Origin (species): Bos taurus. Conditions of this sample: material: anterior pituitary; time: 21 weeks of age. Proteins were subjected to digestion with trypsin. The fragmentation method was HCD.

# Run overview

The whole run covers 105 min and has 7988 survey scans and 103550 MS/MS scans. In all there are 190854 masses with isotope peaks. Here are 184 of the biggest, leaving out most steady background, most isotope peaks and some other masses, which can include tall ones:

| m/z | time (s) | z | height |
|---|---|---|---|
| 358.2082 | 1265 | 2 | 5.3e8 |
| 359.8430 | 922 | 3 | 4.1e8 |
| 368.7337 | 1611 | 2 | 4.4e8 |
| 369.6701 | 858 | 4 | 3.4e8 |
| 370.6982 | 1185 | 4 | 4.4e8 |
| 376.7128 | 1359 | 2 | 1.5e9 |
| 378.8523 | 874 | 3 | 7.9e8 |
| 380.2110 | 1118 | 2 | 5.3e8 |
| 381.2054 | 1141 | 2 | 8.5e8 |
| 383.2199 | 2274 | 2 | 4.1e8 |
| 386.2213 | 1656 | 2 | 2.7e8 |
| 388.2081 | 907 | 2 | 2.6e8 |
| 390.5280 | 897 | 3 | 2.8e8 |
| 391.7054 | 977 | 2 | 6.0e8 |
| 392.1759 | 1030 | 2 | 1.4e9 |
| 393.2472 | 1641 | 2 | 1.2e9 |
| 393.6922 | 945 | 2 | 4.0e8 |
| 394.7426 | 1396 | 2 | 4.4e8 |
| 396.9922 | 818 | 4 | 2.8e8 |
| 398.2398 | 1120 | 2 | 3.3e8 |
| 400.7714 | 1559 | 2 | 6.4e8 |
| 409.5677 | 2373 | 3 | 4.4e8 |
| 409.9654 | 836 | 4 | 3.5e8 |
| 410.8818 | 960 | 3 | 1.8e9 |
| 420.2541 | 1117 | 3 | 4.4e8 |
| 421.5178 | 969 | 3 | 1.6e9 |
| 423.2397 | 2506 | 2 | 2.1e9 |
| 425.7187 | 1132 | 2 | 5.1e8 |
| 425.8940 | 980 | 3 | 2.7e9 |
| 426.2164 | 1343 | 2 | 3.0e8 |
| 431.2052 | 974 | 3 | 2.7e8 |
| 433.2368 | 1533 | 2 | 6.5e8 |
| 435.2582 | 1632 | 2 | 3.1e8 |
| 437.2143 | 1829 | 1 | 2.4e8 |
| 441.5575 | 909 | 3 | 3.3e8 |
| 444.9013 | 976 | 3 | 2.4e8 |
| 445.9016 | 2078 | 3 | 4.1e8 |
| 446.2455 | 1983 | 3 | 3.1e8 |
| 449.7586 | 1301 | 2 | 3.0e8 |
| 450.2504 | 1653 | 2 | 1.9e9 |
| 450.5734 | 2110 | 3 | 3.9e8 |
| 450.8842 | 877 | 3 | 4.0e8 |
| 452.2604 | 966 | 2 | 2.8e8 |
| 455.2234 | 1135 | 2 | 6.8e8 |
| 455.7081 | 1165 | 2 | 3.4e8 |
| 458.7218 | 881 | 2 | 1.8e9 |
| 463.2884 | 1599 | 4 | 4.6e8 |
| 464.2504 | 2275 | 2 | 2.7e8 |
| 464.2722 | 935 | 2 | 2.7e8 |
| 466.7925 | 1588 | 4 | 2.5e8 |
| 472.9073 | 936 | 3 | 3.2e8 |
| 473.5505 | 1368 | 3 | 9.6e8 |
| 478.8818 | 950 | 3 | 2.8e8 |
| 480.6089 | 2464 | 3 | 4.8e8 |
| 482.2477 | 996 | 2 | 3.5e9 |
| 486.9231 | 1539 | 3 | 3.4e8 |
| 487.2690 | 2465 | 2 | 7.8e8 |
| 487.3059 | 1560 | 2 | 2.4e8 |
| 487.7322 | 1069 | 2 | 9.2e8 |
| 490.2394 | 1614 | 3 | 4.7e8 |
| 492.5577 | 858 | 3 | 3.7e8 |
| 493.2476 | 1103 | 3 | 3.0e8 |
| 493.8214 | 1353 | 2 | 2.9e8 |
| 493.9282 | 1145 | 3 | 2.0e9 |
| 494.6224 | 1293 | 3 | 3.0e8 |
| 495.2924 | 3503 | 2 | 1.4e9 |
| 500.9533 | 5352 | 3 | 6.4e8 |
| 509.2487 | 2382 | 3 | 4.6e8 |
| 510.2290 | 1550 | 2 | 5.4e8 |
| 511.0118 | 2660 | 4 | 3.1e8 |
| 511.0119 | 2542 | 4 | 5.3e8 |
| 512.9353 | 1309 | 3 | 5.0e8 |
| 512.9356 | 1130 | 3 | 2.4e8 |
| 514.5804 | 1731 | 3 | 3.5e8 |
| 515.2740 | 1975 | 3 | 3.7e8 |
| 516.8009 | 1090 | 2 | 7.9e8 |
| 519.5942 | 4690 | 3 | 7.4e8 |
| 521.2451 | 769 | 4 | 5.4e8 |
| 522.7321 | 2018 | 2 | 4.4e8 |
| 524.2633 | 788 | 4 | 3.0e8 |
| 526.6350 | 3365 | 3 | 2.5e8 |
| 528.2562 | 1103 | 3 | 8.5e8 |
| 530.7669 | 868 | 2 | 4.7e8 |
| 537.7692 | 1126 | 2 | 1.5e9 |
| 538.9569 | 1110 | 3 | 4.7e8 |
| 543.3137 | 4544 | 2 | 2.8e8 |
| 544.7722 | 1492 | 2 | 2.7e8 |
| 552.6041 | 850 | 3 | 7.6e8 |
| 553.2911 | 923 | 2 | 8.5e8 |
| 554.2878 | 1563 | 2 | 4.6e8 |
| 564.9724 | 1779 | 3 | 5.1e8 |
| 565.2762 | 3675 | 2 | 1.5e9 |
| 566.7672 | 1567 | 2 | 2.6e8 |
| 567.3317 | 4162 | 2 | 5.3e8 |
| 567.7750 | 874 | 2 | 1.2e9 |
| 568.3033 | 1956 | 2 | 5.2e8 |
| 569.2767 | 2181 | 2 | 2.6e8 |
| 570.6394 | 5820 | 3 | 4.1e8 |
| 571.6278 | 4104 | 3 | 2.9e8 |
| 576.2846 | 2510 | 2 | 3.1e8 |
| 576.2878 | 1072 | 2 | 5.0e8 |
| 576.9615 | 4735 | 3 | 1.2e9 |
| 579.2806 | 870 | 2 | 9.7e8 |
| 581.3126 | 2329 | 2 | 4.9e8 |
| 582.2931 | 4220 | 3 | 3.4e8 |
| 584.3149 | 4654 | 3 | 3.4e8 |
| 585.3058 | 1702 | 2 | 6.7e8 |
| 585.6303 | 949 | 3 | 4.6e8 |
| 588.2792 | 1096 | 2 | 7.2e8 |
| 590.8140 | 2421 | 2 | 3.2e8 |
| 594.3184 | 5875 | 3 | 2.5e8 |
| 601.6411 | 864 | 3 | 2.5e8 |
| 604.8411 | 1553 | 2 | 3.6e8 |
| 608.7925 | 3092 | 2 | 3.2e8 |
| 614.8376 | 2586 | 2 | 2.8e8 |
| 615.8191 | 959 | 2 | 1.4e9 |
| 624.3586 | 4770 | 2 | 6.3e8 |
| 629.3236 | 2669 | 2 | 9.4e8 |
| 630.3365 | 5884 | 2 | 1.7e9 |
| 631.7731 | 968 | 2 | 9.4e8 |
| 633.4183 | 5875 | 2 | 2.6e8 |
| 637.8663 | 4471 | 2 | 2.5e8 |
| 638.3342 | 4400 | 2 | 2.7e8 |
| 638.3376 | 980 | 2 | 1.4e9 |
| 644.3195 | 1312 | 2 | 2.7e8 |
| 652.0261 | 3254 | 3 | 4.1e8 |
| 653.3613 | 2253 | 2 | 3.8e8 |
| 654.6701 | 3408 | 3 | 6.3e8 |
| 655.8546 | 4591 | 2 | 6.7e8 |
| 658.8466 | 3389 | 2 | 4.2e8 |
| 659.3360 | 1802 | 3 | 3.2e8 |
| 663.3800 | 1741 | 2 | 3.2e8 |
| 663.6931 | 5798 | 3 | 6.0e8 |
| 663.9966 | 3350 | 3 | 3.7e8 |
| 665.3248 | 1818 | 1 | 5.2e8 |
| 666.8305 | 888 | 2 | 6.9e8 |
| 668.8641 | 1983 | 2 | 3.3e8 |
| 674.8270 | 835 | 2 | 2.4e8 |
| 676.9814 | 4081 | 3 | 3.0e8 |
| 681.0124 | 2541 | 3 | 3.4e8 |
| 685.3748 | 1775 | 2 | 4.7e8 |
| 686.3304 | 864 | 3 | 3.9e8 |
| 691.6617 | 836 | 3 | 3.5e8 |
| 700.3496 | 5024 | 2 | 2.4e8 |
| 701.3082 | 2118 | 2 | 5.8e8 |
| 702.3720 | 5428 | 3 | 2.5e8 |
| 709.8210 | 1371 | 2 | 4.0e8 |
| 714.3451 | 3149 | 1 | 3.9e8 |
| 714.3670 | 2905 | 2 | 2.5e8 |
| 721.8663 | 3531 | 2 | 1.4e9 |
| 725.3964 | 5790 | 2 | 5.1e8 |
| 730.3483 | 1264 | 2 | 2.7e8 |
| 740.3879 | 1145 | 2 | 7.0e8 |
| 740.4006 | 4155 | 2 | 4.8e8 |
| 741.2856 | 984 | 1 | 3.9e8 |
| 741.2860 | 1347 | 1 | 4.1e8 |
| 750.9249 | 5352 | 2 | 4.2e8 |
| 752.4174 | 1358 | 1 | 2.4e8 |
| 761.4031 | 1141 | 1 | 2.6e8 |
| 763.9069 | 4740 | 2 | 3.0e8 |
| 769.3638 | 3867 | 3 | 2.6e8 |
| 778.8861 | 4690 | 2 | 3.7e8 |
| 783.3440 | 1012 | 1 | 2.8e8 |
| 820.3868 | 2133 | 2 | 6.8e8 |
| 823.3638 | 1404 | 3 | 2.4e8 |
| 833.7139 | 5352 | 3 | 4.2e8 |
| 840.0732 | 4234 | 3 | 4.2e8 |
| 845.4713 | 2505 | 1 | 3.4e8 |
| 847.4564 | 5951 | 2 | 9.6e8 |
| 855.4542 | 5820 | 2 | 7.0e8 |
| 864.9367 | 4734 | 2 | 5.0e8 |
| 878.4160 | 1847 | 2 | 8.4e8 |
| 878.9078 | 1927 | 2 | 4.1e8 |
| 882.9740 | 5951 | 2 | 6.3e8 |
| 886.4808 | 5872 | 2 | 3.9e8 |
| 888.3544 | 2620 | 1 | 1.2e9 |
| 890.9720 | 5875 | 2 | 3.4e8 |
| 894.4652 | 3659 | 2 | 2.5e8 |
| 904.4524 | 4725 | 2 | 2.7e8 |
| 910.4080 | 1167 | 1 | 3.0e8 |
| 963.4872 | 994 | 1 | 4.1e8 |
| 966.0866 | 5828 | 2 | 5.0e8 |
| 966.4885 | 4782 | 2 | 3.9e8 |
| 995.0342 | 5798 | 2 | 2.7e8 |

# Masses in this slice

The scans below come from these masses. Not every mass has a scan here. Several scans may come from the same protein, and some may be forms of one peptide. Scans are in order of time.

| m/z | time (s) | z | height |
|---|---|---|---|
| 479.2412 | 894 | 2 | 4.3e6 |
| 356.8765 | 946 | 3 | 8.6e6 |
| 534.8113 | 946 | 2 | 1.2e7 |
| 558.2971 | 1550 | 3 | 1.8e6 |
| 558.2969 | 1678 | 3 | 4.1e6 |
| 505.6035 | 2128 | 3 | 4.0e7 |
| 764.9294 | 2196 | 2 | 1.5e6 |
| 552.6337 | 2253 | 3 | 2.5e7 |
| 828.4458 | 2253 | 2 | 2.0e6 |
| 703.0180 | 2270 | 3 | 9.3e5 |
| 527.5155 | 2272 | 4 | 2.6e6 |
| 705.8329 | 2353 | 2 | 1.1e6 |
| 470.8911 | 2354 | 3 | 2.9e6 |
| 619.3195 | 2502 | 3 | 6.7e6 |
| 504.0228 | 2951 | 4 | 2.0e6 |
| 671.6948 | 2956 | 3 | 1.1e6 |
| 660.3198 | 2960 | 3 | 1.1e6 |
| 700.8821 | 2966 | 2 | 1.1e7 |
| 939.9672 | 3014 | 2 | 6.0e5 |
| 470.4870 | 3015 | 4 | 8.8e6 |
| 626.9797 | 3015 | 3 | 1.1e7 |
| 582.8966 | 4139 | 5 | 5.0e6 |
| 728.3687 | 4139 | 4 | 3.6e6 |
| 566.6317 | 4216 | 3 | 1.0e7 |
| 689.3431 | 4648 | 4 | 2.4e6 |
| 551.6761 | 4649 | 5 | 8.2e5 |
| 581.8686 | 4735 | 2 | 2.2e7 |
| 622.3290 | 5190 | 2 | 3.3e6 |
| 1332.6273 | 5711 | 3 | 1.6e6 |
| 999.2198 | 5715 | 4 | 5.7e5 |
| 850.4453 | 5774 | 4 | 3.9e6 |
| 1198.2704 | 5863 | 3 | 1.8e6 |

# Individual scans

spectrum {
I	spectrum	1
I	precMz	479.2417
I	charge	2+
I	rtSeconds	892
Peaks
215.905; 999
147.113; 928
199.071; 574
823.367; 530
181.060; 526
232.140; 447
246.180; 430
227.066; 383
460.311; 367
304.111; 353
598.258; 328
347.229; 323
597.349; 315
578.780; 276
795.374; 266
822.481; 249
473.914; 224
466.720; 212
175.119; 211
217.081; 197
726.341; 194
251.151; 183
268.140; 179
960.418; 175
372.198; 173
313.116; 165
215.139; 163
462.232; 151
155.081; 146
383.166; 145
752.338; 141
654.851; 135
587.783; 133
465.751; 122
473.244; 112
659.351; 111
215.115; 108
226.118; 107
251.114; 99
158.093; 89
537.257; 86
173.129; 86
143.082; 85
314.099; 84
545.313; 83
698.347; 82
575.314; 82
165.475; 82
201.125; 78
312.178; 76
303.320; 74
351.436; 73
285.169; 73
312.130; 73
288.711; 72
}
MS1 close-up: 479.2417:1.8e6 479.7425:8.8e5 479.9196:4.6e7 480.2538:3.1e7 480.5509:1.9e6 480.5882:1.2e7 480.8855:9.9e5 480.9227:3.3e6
What it could be:
* (pyro)-QRDITEGR	high
From: FRAS1-related extracellular matrix protein 2 (FREM2, F1MFH3)
Fragment annotation:
232.140 → y2
175.119 → y1
726.341 → b6
268.140 → b2
462.232 → y4
383.166 → b3
215.115 → y2-NH3
251.114 → b2-NH3
158.093 → y1-NH3
698.347 → a6
575.314 → y5

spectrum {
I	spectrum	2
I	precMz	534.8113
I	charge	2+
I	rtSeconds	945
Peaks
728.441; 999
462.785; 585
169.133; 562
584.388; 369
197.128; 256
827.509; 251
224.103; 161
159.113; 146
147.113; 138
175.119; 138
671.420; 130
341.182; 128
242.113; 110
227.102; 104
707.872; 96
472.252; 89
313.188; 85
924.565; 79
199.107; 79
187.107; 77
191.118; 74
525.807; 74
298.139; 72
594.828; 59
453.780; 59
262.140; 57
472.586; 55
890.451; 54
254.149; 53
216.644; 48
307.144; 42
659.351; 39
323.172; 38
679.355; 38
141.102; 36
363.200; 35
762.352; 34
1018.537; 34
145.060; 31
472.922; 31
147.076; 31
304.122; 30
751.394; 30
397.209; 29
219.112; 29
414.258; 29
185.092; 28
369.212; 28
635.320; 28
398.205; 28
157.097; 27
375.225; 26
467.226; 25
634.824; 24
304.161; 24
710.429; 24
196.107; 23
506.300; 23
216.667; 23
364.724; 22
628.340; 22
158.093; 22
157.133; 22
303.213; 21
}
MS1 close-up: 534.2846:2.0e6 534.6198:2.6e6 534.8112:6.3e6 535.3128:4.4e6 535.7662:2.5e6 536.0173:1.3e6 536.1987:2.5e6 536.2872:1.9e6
What it could be:
* GSPVGSPALKR	very high
From: FRAS1-related extracellular matrix protein 2 (FREM2, F1MFH3)
Fragment annotation:
728.441 → y7
462.785 → y9^2
169.133 → internal PV-CO
584.388 → y5
197.128 → internal PV
827.509 → y8
224.103 → b3-H2O
175.119 → y1
671.420 → y6
341.182 → b4
242.113 → b3
313.188 → a4
924.565 → y9
525.807 → prec-H2O^2
453.780 → y9-H2O^2
254.149 → internal PVG
323.172 → b4-H2O
145.060 → b2
414.258 → y8^2
185.092 → internal SP
369.212 → internal SPAL
635.320 → b8-H2O
398.205 → b5
157.097 → internal VG
467.226 → b6-H2O
710.429 → y7-H2O
506.300 → y10^2
364.724 → y7^2
158.093 → y1-NH3
303.213 → y2
Likely also present: VSPEAVKKEEELDK, 3+, precursor 534.29. Ions: y1 147.113, b2 187.107, y2 262.140, y3 375.225, y6 762.352, y7 890.451, y8 1018.537

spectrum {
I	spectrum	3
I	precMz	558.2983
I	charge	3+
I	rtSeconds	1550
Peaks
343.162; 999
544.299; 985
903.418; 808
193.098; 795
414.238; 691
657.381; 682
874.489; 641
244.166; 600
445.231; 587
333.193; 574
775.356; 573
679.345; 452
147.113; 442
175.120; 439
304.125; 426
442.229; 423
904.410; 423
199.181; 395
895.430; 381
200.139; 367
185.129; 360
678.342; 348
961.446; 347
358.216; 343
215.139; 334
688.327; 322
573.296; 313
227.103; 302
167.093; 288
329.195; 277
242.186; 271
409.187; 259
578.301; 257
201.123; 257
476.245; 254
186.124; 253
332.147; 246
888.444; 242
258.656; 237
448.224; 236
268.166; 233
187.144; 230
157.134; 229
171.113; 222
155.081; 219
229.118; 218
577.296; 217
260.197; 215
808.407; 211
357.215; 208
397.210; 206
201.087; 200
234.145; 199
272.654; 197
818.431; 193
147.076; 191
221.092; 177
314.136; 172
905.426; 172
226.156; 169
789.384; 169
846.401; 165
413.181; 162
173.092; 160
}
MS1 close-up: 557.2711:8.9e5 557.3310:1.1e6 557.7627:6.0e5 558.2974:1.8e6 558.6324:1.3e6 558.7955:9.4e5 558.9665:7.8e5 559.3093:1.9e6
What it could be:
* HGHLVLLGASN(deam)GNSAPK	high
From: FRAS1-related extracellular matrix protein 2 (FREM2, F1MFH3)
Fragment annotation:
544.299 → b5
903.418 → y10
657.381 → b6
244.166 → y2
445.231 → b4
775.356 → y8
147.113 → y1
688.327 → y7
573.296 → y6
167.093 → a2
329.195 → b6^2
332.147 → b3
272.654 → b5^2
314.136 → b3-H2O
226.156 → y2-H2O
846.401 → y9

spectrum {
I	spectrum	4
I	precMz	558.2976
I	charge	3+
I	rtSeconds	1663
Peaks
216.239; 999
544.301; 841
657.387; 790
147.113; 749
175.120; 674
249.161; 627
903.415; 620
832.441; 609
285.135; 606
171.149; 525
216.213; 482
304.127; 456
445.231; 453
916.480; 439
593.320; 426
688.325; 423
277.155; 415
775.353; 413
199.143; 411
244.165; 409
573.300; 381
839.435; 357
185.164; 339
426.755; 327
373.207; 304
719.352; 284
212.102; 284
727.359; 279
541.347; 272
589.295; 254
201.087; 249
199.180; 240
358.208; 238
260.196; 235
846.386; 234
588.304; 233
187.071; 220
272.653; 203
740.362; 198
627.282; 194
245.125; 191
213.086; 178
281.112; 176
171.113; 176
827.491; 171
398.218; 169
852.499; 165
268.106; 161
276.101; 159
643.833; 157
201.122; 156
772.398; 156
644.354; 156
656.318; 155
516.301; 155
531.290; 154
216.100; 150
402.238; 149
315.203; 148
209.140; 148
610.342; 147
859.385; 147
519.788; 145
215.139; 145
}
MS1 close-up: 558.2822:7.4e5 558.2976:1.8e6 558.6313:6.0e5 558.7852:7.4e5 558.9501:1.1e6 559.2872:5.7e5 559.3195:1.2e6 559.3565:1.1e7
Same precursor as scan 3, but 2 min later. Recurring here: that scan's b6, y1, y2, y6, y7, y8, y9 and y10.
What it could be:
* HGHLVLLGASN(deam)GNSAPK	very high
From: FRAS1-related extracellular matrix protein 2 (FREM2, F1MFH3)
Fragment annotation:
544.301 → b5
657.387 → b6
147.113 → y1
903.415 → y10
445.231 → b4
688.325 → y7
775.353 → y8
244.165 → y2
573.300 → y6
846.386 → y9
272.653 → b5^2
827.491 → b8
516.301 → a5
216.100 → internal GAS
402.238 → y4
315.203 → y3

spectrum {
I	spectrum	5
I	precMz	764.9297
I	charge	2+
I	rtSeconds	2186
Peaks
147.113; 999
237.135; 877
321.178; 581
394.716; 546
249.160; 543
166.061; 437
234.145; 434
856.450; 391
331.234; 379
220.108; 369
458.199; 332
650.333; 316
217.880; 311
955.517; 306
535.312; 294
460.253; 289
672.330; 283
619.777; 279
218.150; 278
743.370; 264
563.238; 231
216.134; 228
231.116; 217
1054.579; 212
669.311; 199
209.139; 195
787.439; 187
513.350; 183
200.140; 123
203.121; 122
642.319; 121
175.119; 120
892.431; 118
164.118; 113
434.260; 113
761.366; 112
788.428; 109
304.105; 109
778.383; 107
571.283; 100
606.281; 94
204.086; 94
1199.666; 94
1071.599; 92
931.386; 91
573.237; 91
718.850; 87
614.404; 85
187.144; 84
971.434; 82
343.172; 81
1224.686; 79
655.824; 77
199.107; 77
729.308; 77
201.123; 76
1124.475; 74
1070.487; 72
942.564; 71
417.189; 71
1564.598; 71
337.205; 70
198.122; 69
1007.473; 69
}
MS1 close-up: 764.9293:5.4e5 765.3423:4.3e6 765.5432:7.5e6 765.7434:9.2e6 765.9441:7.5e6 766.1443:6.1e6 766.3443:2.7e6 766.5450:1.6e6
What it could be:
* MVVQESQLTPLRK	moderate
From: FRAS1-related extracellular matrix protein 2 (FREM2, F1MFH3), if the peptide is right
Fragment annotation:
147.113 → y1
231.116 → b2
1054.579 → y9-NH3
513.350 → y4
203.121 → a2
1199.666 → y10
1071.599 → y9
614.404 → y5
942.564 → y8

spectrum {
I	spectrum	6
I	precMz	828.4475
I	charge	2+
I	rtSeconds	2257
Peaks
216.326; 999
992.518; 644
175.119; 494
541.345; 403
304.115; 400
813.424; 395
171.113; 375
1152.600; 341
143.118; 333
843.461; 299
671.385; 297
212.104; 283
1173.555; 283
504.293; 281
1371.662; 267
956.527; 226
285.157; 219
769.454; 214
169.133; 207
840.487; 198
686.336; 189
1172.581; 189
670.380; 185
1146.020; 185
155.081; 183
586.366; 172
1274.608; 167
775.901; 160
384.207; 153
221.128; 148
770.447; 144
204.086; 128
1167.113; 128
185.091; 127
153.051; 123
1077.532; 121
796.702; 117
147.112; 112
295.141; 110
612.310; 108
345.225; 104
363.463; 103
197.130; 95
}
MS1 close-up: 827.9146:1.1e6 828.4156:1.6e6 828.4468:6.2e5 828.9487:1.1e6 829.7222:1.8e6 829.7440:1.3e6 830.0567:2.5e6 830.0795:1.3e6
What it could be:
* IAYRPPDQELGVAAR	high
From: FRAS1-related extracellular matrix protein 2 (FREM2, F1MFH3)
Fragment annotation:
175.119 → y1
813.424 → b7
1152.600 → y11
843.461 → y8
504.293 → b4
586.366 → y6
612.310 → b11-NH3^2

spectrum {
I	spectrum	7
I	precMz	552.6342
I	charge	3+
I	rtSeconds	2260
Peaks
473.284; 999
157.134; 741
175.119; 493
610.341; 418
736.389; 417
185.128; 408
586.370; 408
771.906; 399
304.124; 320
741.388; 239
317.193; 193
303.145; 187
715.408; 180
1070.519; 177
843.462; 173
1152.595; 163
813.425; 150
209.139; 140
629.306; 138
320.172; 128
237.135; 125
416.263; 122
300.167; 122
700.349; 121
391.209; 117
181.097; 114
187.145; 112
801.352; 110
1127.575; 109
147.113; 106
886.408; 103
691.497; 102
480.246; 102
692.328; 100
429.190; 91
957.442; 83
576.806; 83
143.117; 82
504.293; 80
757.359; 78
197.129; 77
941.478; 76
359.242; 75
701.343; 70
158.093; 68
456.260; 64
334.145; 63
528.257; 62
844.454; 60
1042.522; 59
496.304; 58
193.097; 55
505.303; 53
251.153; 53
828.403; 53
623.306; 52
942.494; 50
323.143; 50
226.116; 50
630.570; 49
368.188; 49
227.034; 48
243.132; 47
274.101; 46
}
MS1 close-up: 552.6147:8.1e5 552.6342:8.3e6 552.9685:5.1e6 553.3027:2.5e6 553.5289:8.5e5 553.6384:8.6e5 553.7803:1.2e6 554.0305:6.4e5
Same neutral mass as scan 6, at another charge and at about the same time. The peaks in common include scan 6's b4, b7, y1, y6, y8 and y11.
What it could be:
* IAYRPPDQELGVAAR	very high
From: FRAS1-related extracellular matrix protein 2 (FREM2, F1MFH3)
Fragment annotation:
473.284 → y5
157.134 → a2
175.119 → y1
736.389 → y13^2
185.128 → b2
586.370 → y6
771.906 → y14^2
741.388 → b14^2
317.193 → y3
715.408 → y7
1070.519 → b9
843.462 → y8
1152.595 → y11
813.425 → b7
320.172 → internal YR
416.263 → y4
300.167 → y3-NH3
391.209 → internal AYR
576.806 → y11^2
504.293 → b4
941.478 → b8
158.093 → y1-NH3
456.260 → y5-NH3
243.132 → internal EL

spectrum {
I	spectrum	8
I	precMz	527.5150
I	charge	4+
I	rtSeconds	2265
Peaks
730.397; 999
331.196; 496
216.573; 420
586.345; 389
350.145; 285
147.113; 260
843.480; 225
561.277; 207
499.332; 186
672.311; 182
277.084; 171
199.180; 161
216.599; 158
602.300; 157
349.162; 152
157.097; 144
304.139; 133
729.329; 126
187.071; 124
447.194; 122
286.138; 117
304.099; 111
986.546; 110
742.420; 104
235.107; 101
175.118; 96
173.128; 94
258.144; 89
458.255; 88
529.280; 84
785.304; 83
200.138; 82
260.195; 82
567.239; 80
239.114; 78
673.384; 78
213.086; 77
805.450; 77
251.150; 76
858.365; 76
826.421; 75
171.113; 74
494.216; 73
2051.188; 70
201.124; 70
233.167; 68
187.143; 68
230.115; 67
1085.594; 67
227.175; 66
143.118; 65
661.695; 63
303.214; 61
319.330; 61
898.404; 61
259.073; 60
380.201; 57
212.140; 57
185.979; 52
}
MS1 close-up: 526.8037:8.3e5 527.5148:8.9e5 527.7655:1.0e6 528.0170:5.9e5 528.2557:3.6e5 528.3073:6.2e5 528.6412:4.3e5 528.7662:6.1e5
What it could be:
* QTHPPQGEEM(ox)LLGSPWRK	high
From: FRAS1-related extracellular matrix protein 2 (FREM2, F1MFH3)
Fragment annotation:
730.397 → y6
586.345 → y4
350.145 → b3-NH3
147.113 → y1
843.480 → y7
561.277 → b5
672.311 → b6-NH3
277.084 → internal EM(ox)
199.180 → internal LL-CO
349.162 → b3-H2O
729.329 → b7-NH3
187.071 → internal GE
447.194 → b4-NH3
258.144 → internal LGS
567.239 → b10-H2O^2
239.114 → internal TH
673.384 → y5
213.086 → b2-NH3
858.365 → b8-NH3
171.113 → internal LG
494.216 → b9-NH3^2
230.115 → b2
1085.594 → y9-H2O
227.175 → internal LL
143.118 → internal LG-CO
303.214 → y2
259.073 → internal EM(ox)-H2O

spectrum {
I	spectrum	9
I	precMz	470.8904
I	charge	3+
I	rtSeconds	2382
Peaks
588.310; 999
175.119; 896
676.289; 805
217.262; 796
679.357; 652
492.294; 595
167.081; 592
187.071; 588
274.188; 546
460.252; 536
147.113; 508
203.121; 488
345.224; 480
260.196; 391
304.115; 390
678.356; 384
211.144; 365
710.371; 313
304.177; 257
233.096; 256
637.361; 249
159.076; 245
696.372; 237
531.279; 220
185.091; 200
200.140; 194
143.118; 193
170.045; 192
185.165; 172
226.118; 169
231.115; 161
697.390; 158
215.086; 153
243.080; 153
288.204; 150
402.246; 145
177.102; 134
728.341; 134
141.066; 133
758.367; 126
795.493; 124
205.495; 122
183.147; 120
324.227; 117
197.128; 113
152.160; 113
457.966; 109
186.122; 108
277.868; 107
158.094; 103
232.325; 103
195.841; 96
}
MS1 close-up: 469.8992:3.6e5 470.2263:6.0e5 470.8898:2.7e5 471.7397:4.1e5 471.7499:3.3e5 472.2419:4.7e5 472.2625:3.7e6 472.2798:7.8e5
What it could be:
* RFPC(cam)DFGAGEVR	very high
From: FRAS1-related extracellular matrix protein 2 (FREM2, F1MFH3)
Fragment annotation:
588.310 → y6
175.119 → y1
676.289 → b5
274.188 → y2
460.252 → y4
304.177 → b2
158.094 → y1-NH3

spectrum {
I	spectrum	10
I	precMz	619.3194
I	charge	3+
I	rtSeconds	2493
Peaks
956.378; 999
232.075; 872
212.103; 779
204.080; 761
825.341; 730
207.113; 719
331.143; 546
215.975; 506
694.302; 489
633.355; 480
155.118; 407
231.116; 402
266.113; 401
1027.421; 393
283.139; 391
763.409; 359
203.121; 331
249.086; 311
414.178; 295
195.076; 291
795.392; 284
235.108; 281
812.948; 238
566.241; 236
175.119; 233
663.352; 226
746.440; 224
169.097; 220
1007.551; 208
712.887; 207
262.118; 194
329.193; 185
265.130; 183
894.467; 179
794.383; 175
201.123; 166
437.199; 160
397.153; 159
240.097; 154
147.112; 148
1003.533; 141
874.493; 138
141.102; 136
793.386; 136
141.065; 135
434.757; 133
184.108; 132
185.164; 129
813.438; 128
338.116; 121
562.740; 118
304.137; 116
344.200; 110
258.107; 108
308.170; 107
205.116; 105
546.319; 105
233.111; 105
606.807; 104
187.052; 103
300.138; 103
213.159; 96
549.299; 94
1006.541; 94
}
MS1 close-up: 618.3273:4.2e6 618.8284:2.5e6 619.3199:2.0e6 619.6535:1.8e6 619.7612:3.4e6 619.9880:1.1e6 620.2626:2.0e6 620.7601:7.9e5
What it could be:
* C(cam)AVTVLDNDALAQRPGR	very high
From: FRAS1-related extracellular matrix protein 2 (FREM2, F1MFH3)
Fragment annotation:
232.075 → b2
204.080 → a2
331.143 → b3
763.409 → y14^2
414.178 → b4-H2O
812.948 → y15^2
175.119 → y1
663.352 → y12^2
712.887 → y13^2
329.193 → y3
434.757 → y8^2
606.807 → y11^2
549.299 → y10^2
Likely also present: NPAMMQEMMR, 2+, precursor 619.76. Ions: b2 212.103, b3 283.139, y3 437.199, y4 566.241, y5 694.302, y6 825.341, y7 956.378, y8 1027.421

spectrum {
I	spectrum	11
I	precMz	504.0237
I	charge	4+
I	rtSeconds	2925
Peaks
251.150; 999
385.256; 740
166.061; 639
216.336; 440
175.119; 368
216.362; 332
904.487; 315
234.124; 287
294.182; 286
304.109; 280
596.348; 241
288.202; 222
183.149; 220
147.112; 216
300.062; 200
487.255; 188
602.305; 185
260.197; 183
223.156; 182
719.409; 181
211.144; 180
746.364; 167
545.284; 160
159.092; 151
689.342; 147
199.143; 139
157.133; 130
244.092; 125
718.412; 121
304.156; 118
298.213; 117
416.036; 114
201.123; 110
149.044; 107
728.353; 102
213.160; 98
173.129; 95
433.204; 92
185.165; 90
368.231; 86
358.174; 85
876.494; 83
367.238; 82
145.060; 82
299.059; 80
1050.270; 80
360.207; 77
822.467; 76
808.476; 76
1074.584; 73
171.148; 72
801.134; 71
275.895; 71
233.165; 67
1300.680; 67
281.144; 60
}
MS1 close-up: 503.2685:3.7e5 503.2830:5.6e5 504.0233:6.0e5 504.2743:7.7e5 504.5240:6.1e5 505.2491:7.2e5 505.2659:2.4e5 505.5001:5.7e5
What it could be:
* IHPVDRLPPELGSGC(cam)PLR	very high
From: FRAS1-related extracellular matrix protein 2 (FREM2, F1MFH3)
Fragment annotation:
251.150 → b2
385.256 → y3
175.119 → y1
288.202 → y2
602.305 → y5
223.156 → a2
746.364 → y7
545.284 → y4
689.342 → y6
728.353 → y7-H2O
368.231 → y3-NH3

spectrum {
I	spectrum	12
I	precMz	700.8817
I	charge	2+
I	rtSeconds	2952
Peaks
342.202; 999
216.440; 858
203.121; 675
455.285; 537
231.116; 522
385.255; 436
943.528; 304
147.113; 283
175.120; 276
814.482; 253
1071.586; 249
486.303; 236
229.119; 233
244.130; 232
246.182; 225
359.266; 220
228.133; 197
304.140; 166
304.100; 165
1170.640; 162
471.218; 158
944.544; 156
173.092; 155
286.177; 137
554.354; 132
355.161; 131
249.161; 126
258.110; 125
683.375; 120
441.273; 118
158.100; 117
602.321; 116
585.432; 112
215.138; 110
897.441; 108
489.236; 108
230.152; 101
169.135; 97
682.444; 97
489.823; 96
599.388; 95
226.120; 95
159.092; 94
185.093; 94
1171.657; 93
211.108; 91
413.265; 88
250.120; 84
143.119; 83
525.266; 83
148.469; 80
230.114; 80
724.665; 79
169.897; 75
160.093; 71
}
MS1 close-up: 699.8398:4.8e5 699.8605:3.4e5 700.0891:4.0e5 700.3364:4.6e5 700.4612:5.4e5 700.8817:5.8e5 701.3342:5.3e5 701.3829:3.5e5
What it could be:
* MVVQESQLTPLR	very high
From: FRAS1-related extracellular matrix protein 2 (FREM2, F1MFH3)
Fragment annotation:
203.121 → a2
231.116 → b2
385.255 → y3
943.528 → y8
175.120 → y1
814.482 → y7
1071.586 → y9
486.303 → y4
1170.640 → y10
897.441 → b8-H2O
599.388 → y5

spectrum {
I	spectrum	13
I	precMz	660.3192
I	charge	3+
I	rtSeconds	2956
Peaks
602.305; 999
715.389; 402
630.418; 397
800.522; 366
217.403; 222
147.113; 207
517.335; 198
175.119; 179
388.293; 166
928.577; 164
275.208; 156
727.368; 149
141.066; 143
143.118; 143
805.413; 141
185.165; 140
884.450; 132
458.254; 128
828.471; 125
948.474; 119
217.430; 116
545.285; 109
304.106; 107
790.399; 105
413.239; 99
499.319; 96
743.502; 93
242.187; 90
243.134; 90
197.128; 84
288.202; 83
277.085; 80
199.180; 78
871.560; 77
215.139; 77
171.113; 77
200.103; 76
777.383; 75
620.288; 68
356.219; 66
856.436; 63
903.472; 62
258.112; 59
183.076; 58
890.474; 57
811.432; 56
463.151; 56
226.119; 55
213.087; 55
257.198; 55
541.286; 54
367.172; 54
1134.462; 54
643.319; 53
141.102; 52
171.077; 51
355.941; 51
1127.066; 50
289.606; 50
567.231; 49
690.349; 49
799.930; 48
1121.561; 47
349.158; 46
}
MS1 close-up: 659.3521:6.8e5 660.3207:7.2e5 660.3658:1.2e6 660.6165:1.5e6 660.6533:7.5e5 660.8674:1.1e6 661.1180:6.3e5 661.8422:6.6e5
Relative to scan 8, the neutral mass is about 128.10 Da lighter. Moved by the same mass: scan 8's y2 to 175.119 (y1 here), y4 to 458.254 (y3 here), y5 to 545.285 (y4 here), y6 to 602.305 (y5 here), y7 to 715.389 (y6 here).
What it could be:
* QTHPPQGEEM(ox)LLGSPWR	high
From: FRAS1-related extracellular matrix protein 2 (FREM2, F1MFH3)
Fragment annotation:
602.305 → y5
715.389 → y6
175.119 → y1
458.254 → y3
828.471 → y7
545.285 → y4
463.151 → internal GEEM(ox)
213.087 → b2-NH3
367.172 → b3
1134.462 → b10-NH3
567.231 → b10-H2O^2
349.158 → b3-H2O

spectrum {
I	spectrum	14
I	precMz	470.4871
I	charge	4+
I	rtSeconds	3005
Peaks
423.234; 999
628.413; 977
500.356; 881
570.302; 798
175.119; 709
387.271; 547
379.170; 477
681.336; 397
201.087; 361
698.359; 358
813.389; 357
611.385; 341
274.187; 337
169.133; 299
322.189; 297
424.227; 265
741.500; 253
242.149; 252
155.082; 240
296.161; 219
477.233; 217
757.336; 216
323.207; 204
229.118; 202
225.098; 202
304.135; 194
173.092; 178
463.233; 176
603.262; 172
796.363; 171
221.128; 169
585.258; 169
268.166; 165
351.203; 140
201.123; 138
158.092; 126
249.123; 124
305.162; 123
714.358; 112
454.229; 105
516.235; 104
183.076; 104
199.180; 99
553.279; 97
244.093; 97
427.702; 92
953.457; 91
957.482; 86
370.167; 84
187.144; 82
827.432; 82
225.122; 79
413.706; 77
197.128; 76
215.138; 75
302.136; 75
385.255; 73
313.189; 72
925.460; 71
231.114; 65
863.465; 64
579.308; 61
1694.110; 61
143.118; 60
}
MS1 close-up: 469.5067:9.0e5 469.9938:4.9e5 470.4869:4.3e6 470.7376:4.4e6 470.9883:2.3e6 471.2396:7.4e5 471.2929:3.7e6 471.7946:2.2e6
What it could be:
* HSGPHSPGPVIDQFTFR	very high
From: FRAS1-related extracellular matrix protein 2 (FREM2, F1MFH3)
Fragment annotation:
423.234 → y3
570.302 → y4
175.119 → y1
379.170 → b4
681.336 → y5-NH3
698.359 → y5
813.389 → y6
169.133 → internal PV-CO
322.189 → y2
155.082 → internal GP
477.233 → b10^2
757.336 → b8
229.118 → internal ID
225.098 → b2
603.262 → b6
796.363 → y6-NH3
221.128 → internal FT-CO
585.258 → b6-H2O
351.203 → internal PGPV
201.123 → internal ID-CO
158.092 → y1-NH3
249.123 → internal FT
305.162 → y2-NH3
516.235 → b5
553.279 → y4-NH3
244.093 → internal DQ
427.702 → b9^2
953.457 → b10
370.167 → b8-H2O^2
197.128 → internal PV
302.136 → b6^2
925.460 → a10
231.114 → internal FT-H2O
Likely also present: EAIQLIVR, 2+, precursor 471.29. Ions: b2 201.087, y2 274.187, y3 387.271, y4 500.356, y5 628.413, y6 741.500

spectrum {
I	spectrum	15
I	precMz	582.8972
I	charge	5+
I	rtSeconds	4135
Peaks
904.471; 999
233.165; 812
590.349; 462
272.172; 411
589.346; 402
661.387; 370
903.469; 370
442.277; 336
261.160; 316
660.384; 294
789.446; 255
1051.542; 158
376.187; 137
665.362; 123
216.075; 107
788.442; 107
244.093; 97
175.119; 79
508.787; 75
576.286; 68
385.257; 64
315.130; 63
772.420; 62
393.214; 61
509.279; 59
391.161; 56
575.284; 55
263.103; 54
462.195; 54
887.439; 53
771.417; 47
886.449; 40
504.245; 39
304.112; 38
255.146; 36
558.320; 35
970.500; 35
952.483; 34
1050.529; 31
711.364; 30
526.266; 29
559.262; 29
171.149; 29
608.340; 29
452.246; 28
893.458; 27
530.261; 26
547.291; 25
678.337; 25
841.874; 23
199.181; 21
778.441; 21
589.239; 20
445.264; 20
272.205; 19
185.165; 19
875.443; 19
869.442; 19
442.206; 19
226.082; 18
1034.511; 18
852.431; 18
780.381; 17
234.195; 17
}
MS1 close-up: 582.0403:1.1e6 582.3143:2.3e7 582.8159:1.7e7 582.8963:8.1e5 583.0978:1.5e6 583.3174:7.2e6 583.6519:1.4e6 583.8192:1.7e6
What it could be:
* VVYHHDDKDGSLSDNLVLLMVDGGRR	high
From: FRAS1-related extracellular matrix protein 2 (FREM2, F1MFH3)
Fragment annotation:
175.119 → y1
508.787 → y9^2
886.449 → y8-NH3
558.320 → y10^2
171.149 → a2
452.246 → y8^2
841.874 → b15^2
445.264 → y4
Likely also present: LFDQAFGLPR, 2+, precursor 582.31. Ions: b2 261.160, y2 272.172, b3 376.187, y3 385.257, y4 442.277, b4 504.245, b5 575.284, y5 589.346, y6 660.384, y7 788.442, y8 903.469

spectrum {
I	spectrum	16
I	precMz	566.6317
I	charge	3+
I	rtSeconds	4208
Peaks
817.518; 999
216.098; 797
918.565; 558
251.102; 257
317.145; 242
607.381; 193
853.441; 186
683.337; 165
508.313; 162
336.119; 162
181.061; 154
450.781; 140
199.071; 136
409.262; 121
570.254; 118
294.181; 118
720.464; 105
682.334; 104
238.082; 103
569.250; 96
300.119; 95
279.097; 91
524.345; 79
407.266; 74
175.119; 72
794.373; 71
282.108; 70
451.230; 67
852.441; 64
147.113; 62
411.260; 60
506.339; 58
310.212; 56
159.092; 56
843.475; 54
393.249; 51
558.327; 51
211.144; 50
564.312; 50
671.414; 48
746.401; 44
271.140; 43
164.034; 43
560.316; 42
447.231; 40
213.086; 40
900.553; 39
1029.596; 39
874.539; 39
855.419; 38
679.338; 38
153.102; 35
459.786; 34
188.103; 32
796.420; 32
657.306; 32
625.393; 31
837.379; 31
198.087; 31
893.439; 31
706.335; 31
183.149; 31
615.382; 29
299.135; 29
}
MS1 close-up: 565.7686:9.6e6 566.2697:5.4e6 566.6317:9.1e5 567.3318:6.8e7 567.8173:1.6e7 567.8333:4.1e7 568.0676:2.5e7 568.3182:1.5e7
What it could be:
* SPNRDWVPMVVELR	high
From: FRAS1-related extracellular matrix protein 2 (FREM2, F1MFH3)
Fragment annotation:
175.119 → y1
282.108 → b3-NH3
159.092 → imm(W)
843.475 → y7
271.140 → a3
615.382 → y5
299.135 → b3
Likely also present: SQTPLVTLFK, 2+, precursor 567.33. Ions: y1 147.113, b2 216.098, y2 294.181, b3 317.145, y3 407.266, y4 508.313, y5 607.381, y6 720.464, y7 817.518, y8 918.565

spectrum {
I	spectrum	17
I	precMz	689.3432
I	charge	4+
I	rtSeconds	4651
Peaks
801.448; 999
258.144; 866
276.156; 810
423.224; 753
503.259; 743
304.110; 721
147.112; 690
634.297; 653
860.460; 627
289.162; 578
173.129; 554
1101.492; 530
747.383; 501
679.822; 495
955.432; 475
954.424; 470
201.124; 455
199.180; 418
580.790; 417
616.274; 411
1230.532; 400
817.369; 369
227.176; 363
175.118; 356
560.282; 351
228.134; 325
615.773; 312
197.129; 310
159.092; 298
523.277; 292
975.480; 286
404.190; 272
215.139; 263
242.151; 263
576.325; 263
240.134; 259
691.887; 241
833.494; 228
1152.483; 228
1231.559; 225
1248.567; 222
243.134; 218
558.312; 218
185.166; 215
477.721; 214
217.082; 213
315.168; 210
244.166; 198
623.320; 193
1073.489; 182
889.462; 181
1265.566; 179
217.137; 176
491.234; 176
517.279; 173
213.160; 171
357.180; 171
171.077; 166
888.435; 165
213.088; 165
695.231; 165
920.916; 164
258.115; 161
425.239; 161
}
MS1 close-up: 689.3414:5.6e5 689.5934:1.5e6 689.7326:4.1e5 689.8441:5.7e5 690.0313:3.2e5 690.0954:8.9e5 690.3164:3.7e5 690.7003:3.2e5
What it could be:
* VVYHHDDKDGSLSDNLVLLMVDGGR	high
From: FRAS1-related extracellular matrix protein 2 (FREM2, F1MFH3)
Fragment annotation:
503.259 → y5
634.297 → y6
860.460 → y8
289.162 → y3
747.383 → y7
175.118 → y1
404.190 → y4

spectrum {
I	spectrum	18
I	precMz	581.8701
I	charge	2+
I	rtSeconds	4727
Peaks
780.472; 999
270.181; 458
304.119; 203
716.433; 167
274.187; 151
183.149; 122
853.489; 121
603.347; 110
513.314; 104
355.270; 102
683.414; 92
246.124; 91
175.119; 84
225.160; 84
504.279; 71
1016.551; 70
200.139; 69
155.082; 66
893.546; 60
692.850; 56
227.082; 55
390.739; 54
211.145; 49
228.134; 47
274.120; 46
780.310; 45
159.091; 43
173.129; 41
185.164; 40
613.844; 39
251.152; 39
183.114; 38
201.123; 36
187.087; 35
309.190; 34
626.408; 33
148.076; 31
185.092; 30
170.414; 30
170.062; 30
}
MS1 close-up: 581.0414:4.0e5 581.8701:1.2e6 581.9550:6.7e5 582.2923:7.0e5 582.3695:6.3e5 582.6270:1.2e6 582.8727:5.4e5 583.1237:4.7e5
What it could be:
* VGILPGLGALPR	very high
From: FRAS1-related extracellular matrix protein 2 (FREM2, F1MFH3)
Fragment annotation:
780.472 → y8
270.181 → b3
183.149 → internal LP-CO
513.314 → y5
683.414 → y7
175.119 → y1
155.082 → internal PG
893.546 → y9
390.739 → y8^2
211.145 → internal LP
228.134 → internal GLG
626.408 → y6

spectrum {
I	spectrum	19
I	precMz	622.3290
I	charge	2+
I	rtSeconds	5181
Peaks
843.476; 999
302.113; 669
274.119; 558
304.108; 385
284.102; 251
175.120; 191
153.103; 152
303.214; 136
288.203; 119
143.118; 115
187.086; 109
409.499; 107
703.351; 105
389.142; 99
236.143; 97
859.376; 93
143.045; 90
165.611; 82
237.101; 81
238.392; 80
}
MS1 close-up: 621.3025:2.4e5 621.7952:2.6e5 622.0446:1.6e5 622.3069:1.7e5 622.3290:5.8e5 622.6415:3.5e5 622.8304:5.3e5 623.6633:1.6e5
What it could be:
* DWVPMVVELR	high
From: FRAS1-related extracellular matrix protein 2 (FREM2, F1MFH3)
Fragment annotation:
843.476 → y7
302.113 → b2
274.119 → a2
284.102 → b2-H2O
175.120 → y1
288.203 → y2

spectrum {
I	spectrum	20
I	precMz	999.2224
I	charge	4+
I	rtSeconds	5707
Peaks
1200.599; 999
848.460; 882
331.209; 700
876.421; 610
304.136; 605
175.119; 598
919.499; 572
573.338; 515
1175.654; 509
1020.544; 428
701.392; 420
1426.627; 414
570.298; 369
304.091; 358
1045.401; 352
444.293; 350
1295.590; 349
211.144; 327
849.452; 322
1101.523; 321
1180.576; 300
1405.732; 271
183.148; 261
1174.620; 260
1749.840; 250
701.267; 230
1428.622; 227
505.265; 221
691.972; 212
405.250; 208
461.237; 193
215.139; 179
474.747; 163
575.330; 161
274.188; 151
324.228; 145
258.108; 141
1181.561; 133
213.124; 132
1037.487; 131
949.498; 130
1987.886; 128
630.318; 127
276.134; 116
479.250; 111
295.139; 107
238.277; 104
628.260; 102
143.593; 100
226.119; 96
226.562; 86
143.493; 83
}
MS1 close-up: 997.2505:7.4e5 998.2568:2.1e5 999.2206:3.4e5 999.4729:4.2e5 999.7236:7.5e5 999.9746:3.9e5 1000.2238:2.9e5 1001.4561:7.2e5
What it could be:
* YGELLHYPQVPGSASEGDSQEPLLMDC(cam)TAFQELGVR	high
From: FRAS1-related extracellular matrix protein 2 (FREM2, F1MFH3)
Fragment annotation:
1200.599 → b10
848.460 → y7
331.209 → y3
876.421 → b7
175.119 → y1
919.499 → y8
573.338 → y5
1020.544 → y9
701.392 → y6
1426.627 → y12
570.298 → internal PLLMD
444.293 → y4
1295.590 → y11
211.144 → internal PL
1101.523 → b9
1180.576 → y10
183.148 → internal PL-CO
1749.840 → y15
274.188 → y2
324.228 → internal PLL
258.108 → internal QE
1987.886 → b19
276.134 → internal FQ
226.119 → internal PQ

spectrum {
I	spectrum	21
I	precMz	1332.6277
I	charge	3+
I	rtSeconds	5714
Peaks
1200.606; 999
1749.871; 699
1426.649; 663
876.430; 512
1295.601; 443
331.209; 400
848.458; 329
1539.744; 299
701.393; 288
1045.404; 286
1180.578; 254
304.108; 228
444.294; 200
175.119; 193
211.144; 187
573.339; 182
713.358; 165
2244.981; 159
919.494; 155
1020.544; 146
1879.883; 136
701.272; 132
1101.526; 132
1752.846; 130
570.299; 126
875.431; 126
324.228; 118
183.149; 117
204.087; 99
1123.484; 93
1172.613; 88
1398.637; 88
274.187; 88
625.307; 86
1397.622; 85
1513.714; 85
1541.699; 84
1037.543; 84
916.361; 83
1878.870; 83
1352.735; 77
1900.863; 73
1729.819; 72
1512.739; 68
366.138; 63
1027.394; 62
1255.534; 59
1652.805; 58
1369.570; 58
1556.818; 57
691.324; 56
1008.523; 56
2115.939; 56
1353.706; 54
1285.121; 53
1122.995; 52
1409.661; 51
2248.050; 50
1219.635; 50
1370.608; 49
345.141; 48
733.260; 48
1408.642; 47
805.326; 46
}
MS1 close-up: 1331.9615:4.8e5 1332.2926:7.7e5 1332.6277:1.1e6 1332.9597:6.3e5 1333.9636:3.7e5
What it could be:
* YGELLHYPQVPGSASEGDSQEPLLMDC(cam)TAFQELGVR with an M+2 precursor	very high
From: FRAS1-related extracellular matrix protein 2 (FREM2, F1MFH3)
Fragment annotation:
1200.606 → b10
1749.871 → y15
1426.649 → y12
876.430 → b7
1295.601 → y11
331.209 → y3
848.458 → y7
1539.744 → y13
701.393 → y6
1180.578 → y10
444.294 → y4
175.119 → y1
211.144 → internal PL
573.339 → y5
713.358 → b6
2244.981 → b21
919.494 → y8
1020.544 → y9
1101.526 → b9
875.431 → y15^2
324.228 → internal PLL
183.149 → internal PL-CO
1172.613 → a10
1398.637 → b26-H2O^2
274.187 → y2
1397.622 → y26^2
1878.870 → y34-NH3^2
1900.863 → b18
1512.739 → b14
1652.805 → y14
2115.939 → b20
1122.995 → b21^2
2248.050 → y20-H2O
345.141 → internal SQE
1408.642 → y12-H2O

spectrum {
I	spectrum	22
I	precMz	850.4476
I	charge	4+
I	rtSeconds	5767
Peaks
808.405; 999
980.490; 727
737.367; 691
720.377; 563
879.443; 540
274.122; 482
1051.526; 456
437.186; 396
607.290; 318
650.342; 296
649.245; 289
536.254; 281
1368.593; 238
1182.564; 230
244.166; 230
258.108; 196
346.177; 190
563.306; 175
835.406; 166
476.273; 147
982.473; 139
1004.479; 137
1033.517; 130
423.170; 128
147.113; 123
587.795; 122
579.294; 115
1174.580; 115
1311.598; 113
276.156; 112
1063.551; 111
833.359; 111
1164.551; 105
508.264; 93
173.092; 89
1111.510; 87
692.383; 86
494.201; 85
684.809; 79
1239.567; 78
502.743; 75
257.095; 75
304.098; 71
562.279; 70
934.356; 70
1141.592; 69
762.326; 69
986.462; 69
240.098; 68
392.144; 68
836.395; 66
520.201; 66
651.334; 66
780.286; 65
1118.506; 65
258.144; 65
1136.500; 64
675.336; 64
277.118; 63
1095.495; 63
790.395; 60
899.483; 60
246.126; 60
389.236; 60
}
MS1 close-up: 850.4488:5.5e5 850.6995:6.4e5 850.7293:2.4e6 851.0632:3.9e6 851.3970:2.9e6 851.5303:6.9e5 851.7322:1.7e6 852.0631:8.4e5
What it could be:
* GHHILSETELGVNDVDTDVAHITFTLIQVPK	low
From: FRAS1-related extracellular matrix protein 2 (FREM2, F1MFH3), if the peptide is right
Fragment annotation:
244.166 → y2
1004.479 → b9
147.113 → y1
587.795 → b11^2
1174.580 → b11
1063.551 → y19^2
1111.510 → b21-H2O^2
502.743 → b9^2
1141.592 → y21^2
986.462 → b9-H2O
899.483 → y16^2
Likely also present: LC(cam)YVALDFEQEMATAASSSSLEK, 3+, precursor 850.73. Ions: b2 274.122, y2 276.156, y3 389.236, b3 437.186, y4 476.273, b4 536.254, y5 563.306, b5 607.290, b6 720.377, y7 737.367, y8 808.405, y9 879.443, y10 980.490, b8 982.473, y11 1051.526, y12 1182.564, b10 1239.567, y13 1311.598

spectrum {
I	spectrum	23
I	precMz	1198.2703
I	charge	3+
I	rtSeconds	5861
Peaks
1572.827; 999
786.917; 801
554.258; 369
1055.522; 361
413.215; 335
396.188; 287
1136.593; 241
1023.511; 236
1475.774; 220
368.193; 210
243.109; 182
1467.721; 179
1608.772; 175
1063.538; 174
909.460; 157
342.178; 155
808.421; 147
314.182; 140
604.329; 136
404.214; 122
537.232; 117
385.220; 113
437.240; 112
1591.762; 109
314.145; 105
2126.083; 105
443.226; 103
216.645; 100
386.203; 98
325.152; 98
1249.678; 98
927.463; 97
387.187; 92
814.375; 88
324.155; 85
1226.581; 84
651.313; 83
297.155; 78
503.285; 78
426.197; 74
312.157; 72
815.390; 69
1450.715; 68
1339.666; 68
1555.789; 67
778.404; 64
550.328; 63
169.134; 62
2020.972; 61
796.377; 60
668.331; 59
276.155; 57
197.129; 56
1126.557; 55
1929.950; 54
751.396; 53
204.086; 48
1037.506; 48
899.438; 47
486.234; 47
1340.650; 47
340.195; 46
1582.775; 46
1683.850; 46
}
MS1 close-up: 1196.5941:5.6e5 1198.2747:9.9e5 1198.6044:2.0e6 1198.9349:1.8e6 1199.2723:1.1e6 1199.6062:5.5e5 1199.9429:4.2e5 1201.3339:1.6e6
What it could be:
* AGNVAPGTFTFYLQPVDNQPPEILNTGFTVQEK	very high
From: FRAS1-related extracellular matrix protein 2 (FREM2, F1MFH3)
Fragment annotation:
1572.827 → y14
786.917 → y14^2
554.258 → internal PVDNQ
413.215 → b5
396.188 → b5-NH3
1136.593 → y10
1023.511 → y9
1475.774 → y13
243.109 → b3
1467.721 → b14
909.460 → y8
342.178 → b4
808.421 → y7
314.182 → a4
604.329 → y5
404.214 → y3
385.220 → a5
437.240 → internal PPEI
2126.083 → y19
386.203 → y3-H2O
325.152 → b4-NH3
1249.678 → y11
387.187 → y3-NH3
324.155 → internal PPE
1226.581 → b12
651.313 → b8-NH3
503.285 → y4
426.197 → internal PVDN
312.157 → internal PVD
1450.715 → b14-NH3
1339.666 → b13
1555.789 → y14-NH3
778.404 → y14-NH3^2
169.134 → internal PV-CO
2020.972 → b19
668.331 → b8
276.155 → y2
197.129 → internal PV
1929.950 → y17
751.396 → y6
1683.850 → y15-NH3

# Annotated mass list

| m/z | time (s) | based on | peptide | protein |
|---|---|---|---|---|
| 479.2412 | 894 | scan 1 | (pyro)-QRDITEGR | FREM2 |
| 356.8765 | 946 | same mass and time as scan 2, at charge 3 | GSPVGSPALKR | FREM2 |
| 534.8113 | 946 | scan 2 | GSPVGSPALKR | FREM2 |
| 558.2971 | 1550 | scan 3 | HGHLVLLGASN(deam)GNSAPK | FREM2 |
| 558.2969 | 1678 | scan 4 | HGHLVLLGASN(deam)GNSAPK | FREM2 |
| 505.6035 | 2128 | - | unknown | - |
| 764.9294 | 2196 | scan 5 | MVVQESQLTPLRK (uncertain) | FREM2, if the peptide is right |
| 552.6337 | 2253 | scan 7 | IAYRPPDQELGVAAR | FREM2 |
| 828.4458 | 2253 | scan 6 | IAYRPPDQELGVAAR | FREM2 |
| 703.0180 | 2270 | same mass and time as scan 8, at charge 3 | QTHPPQGEEM(ox)LLGSPWRK | FREM2 |
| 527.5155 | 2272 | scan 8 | QTHPPQGEEM(ox)LLGSPWRK | FREM2 |
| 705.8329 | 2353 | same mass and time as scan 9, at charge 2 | RFPC(cam)DFGAGEVR | FREM2 |
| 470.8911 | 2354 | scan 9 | RFPC(cam)DFGAGEVR | FREM2 |
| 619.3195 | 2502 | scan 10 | C(cam)AVTVLDNDALAQRPGR | FREM2 |
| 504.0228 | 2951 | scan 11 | IHPVDRLPPELGSGC(cam)PLR | FREM2 |
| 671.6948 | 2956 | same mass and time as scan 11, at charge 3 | IHPVDRLPPELGSGC(cam)PLR | FREM2 |
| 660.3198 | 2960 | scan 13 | QTHPPQGEEM(ox)LLGSPWR | FREM2 |
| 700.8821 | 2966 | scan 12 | MVVQESQLTPLR | FREM2 |
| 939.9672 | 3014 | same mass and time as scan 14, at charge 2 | HSGPHSPGPVIDQFTFR | FREM2 |
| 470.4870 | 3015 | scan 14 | HSGPHSPGPVIDQFTFR | FREM2 |
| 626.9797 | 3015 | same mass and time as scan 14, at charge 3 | HSGPHSPGPVIDQFTFR | FREM2 |
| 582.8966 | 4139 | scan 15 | VVYHHDDKDGSLSDNLVLLMVDGGRR | FREM2 |
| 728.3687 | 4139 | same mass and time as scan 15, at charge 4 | VVYHHDDKDGSLSDNLVLLMVDGGRR | FREM2 |
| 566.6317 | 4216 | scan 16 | SPNRDWVPMVVELR | FREM2 |
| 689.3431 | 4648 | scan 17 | VVYHHDDKDGSLSDNLVLLMVDGGR | FREM2 |
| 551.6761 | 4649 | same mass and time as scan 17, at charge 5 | VVYHHDDKDGSLSDNLVLLMVDGGR | FREM2 |
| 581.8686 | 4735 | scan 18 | VGILPGLGALPR | FREM2 |
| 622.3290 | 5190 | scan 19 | DWVPMVVELR | FREM2 |
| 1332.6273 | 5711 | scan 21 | YGELLHYPQVPGSASEGDSQEPLLMDC(cam)TAFQELGVR with an M+2 precursor | FREM2 |
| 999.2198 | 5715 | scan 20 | YGELLHYPQVPGSASEGDSQEPLLMDC(cam)TAFQELGVR | FREM2 |
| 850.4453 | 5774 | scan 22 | GHHILSETELGVNDVDTDVAHITFTLIQVPK (uncertain) | FREM2, if the peptide is right |
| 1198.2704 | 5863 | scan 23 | AGNVAPGTFTFYLQPVDNQPPEILNTGFTVQEK | FREM2 |

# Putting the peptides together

- Scans 1, 2, 3, 4, 6, 7, 8, 9, 10, 11, 12, 13, 14, 15, 16, 17, 18, 19, 20, 21 and 23: 18 peptides of FRAS1-related extracellular matrix protein 2 (FREM2, F1MFH3). These scans cover residues 105-121, 126-137, 218-265, 274-287, 290-300, 489-505, 517-542, 614-631, 645-652, 657-673, 693-722, 784-798 and 810-842 of its 3172 residues. Scans 5 and 22 may belong here too.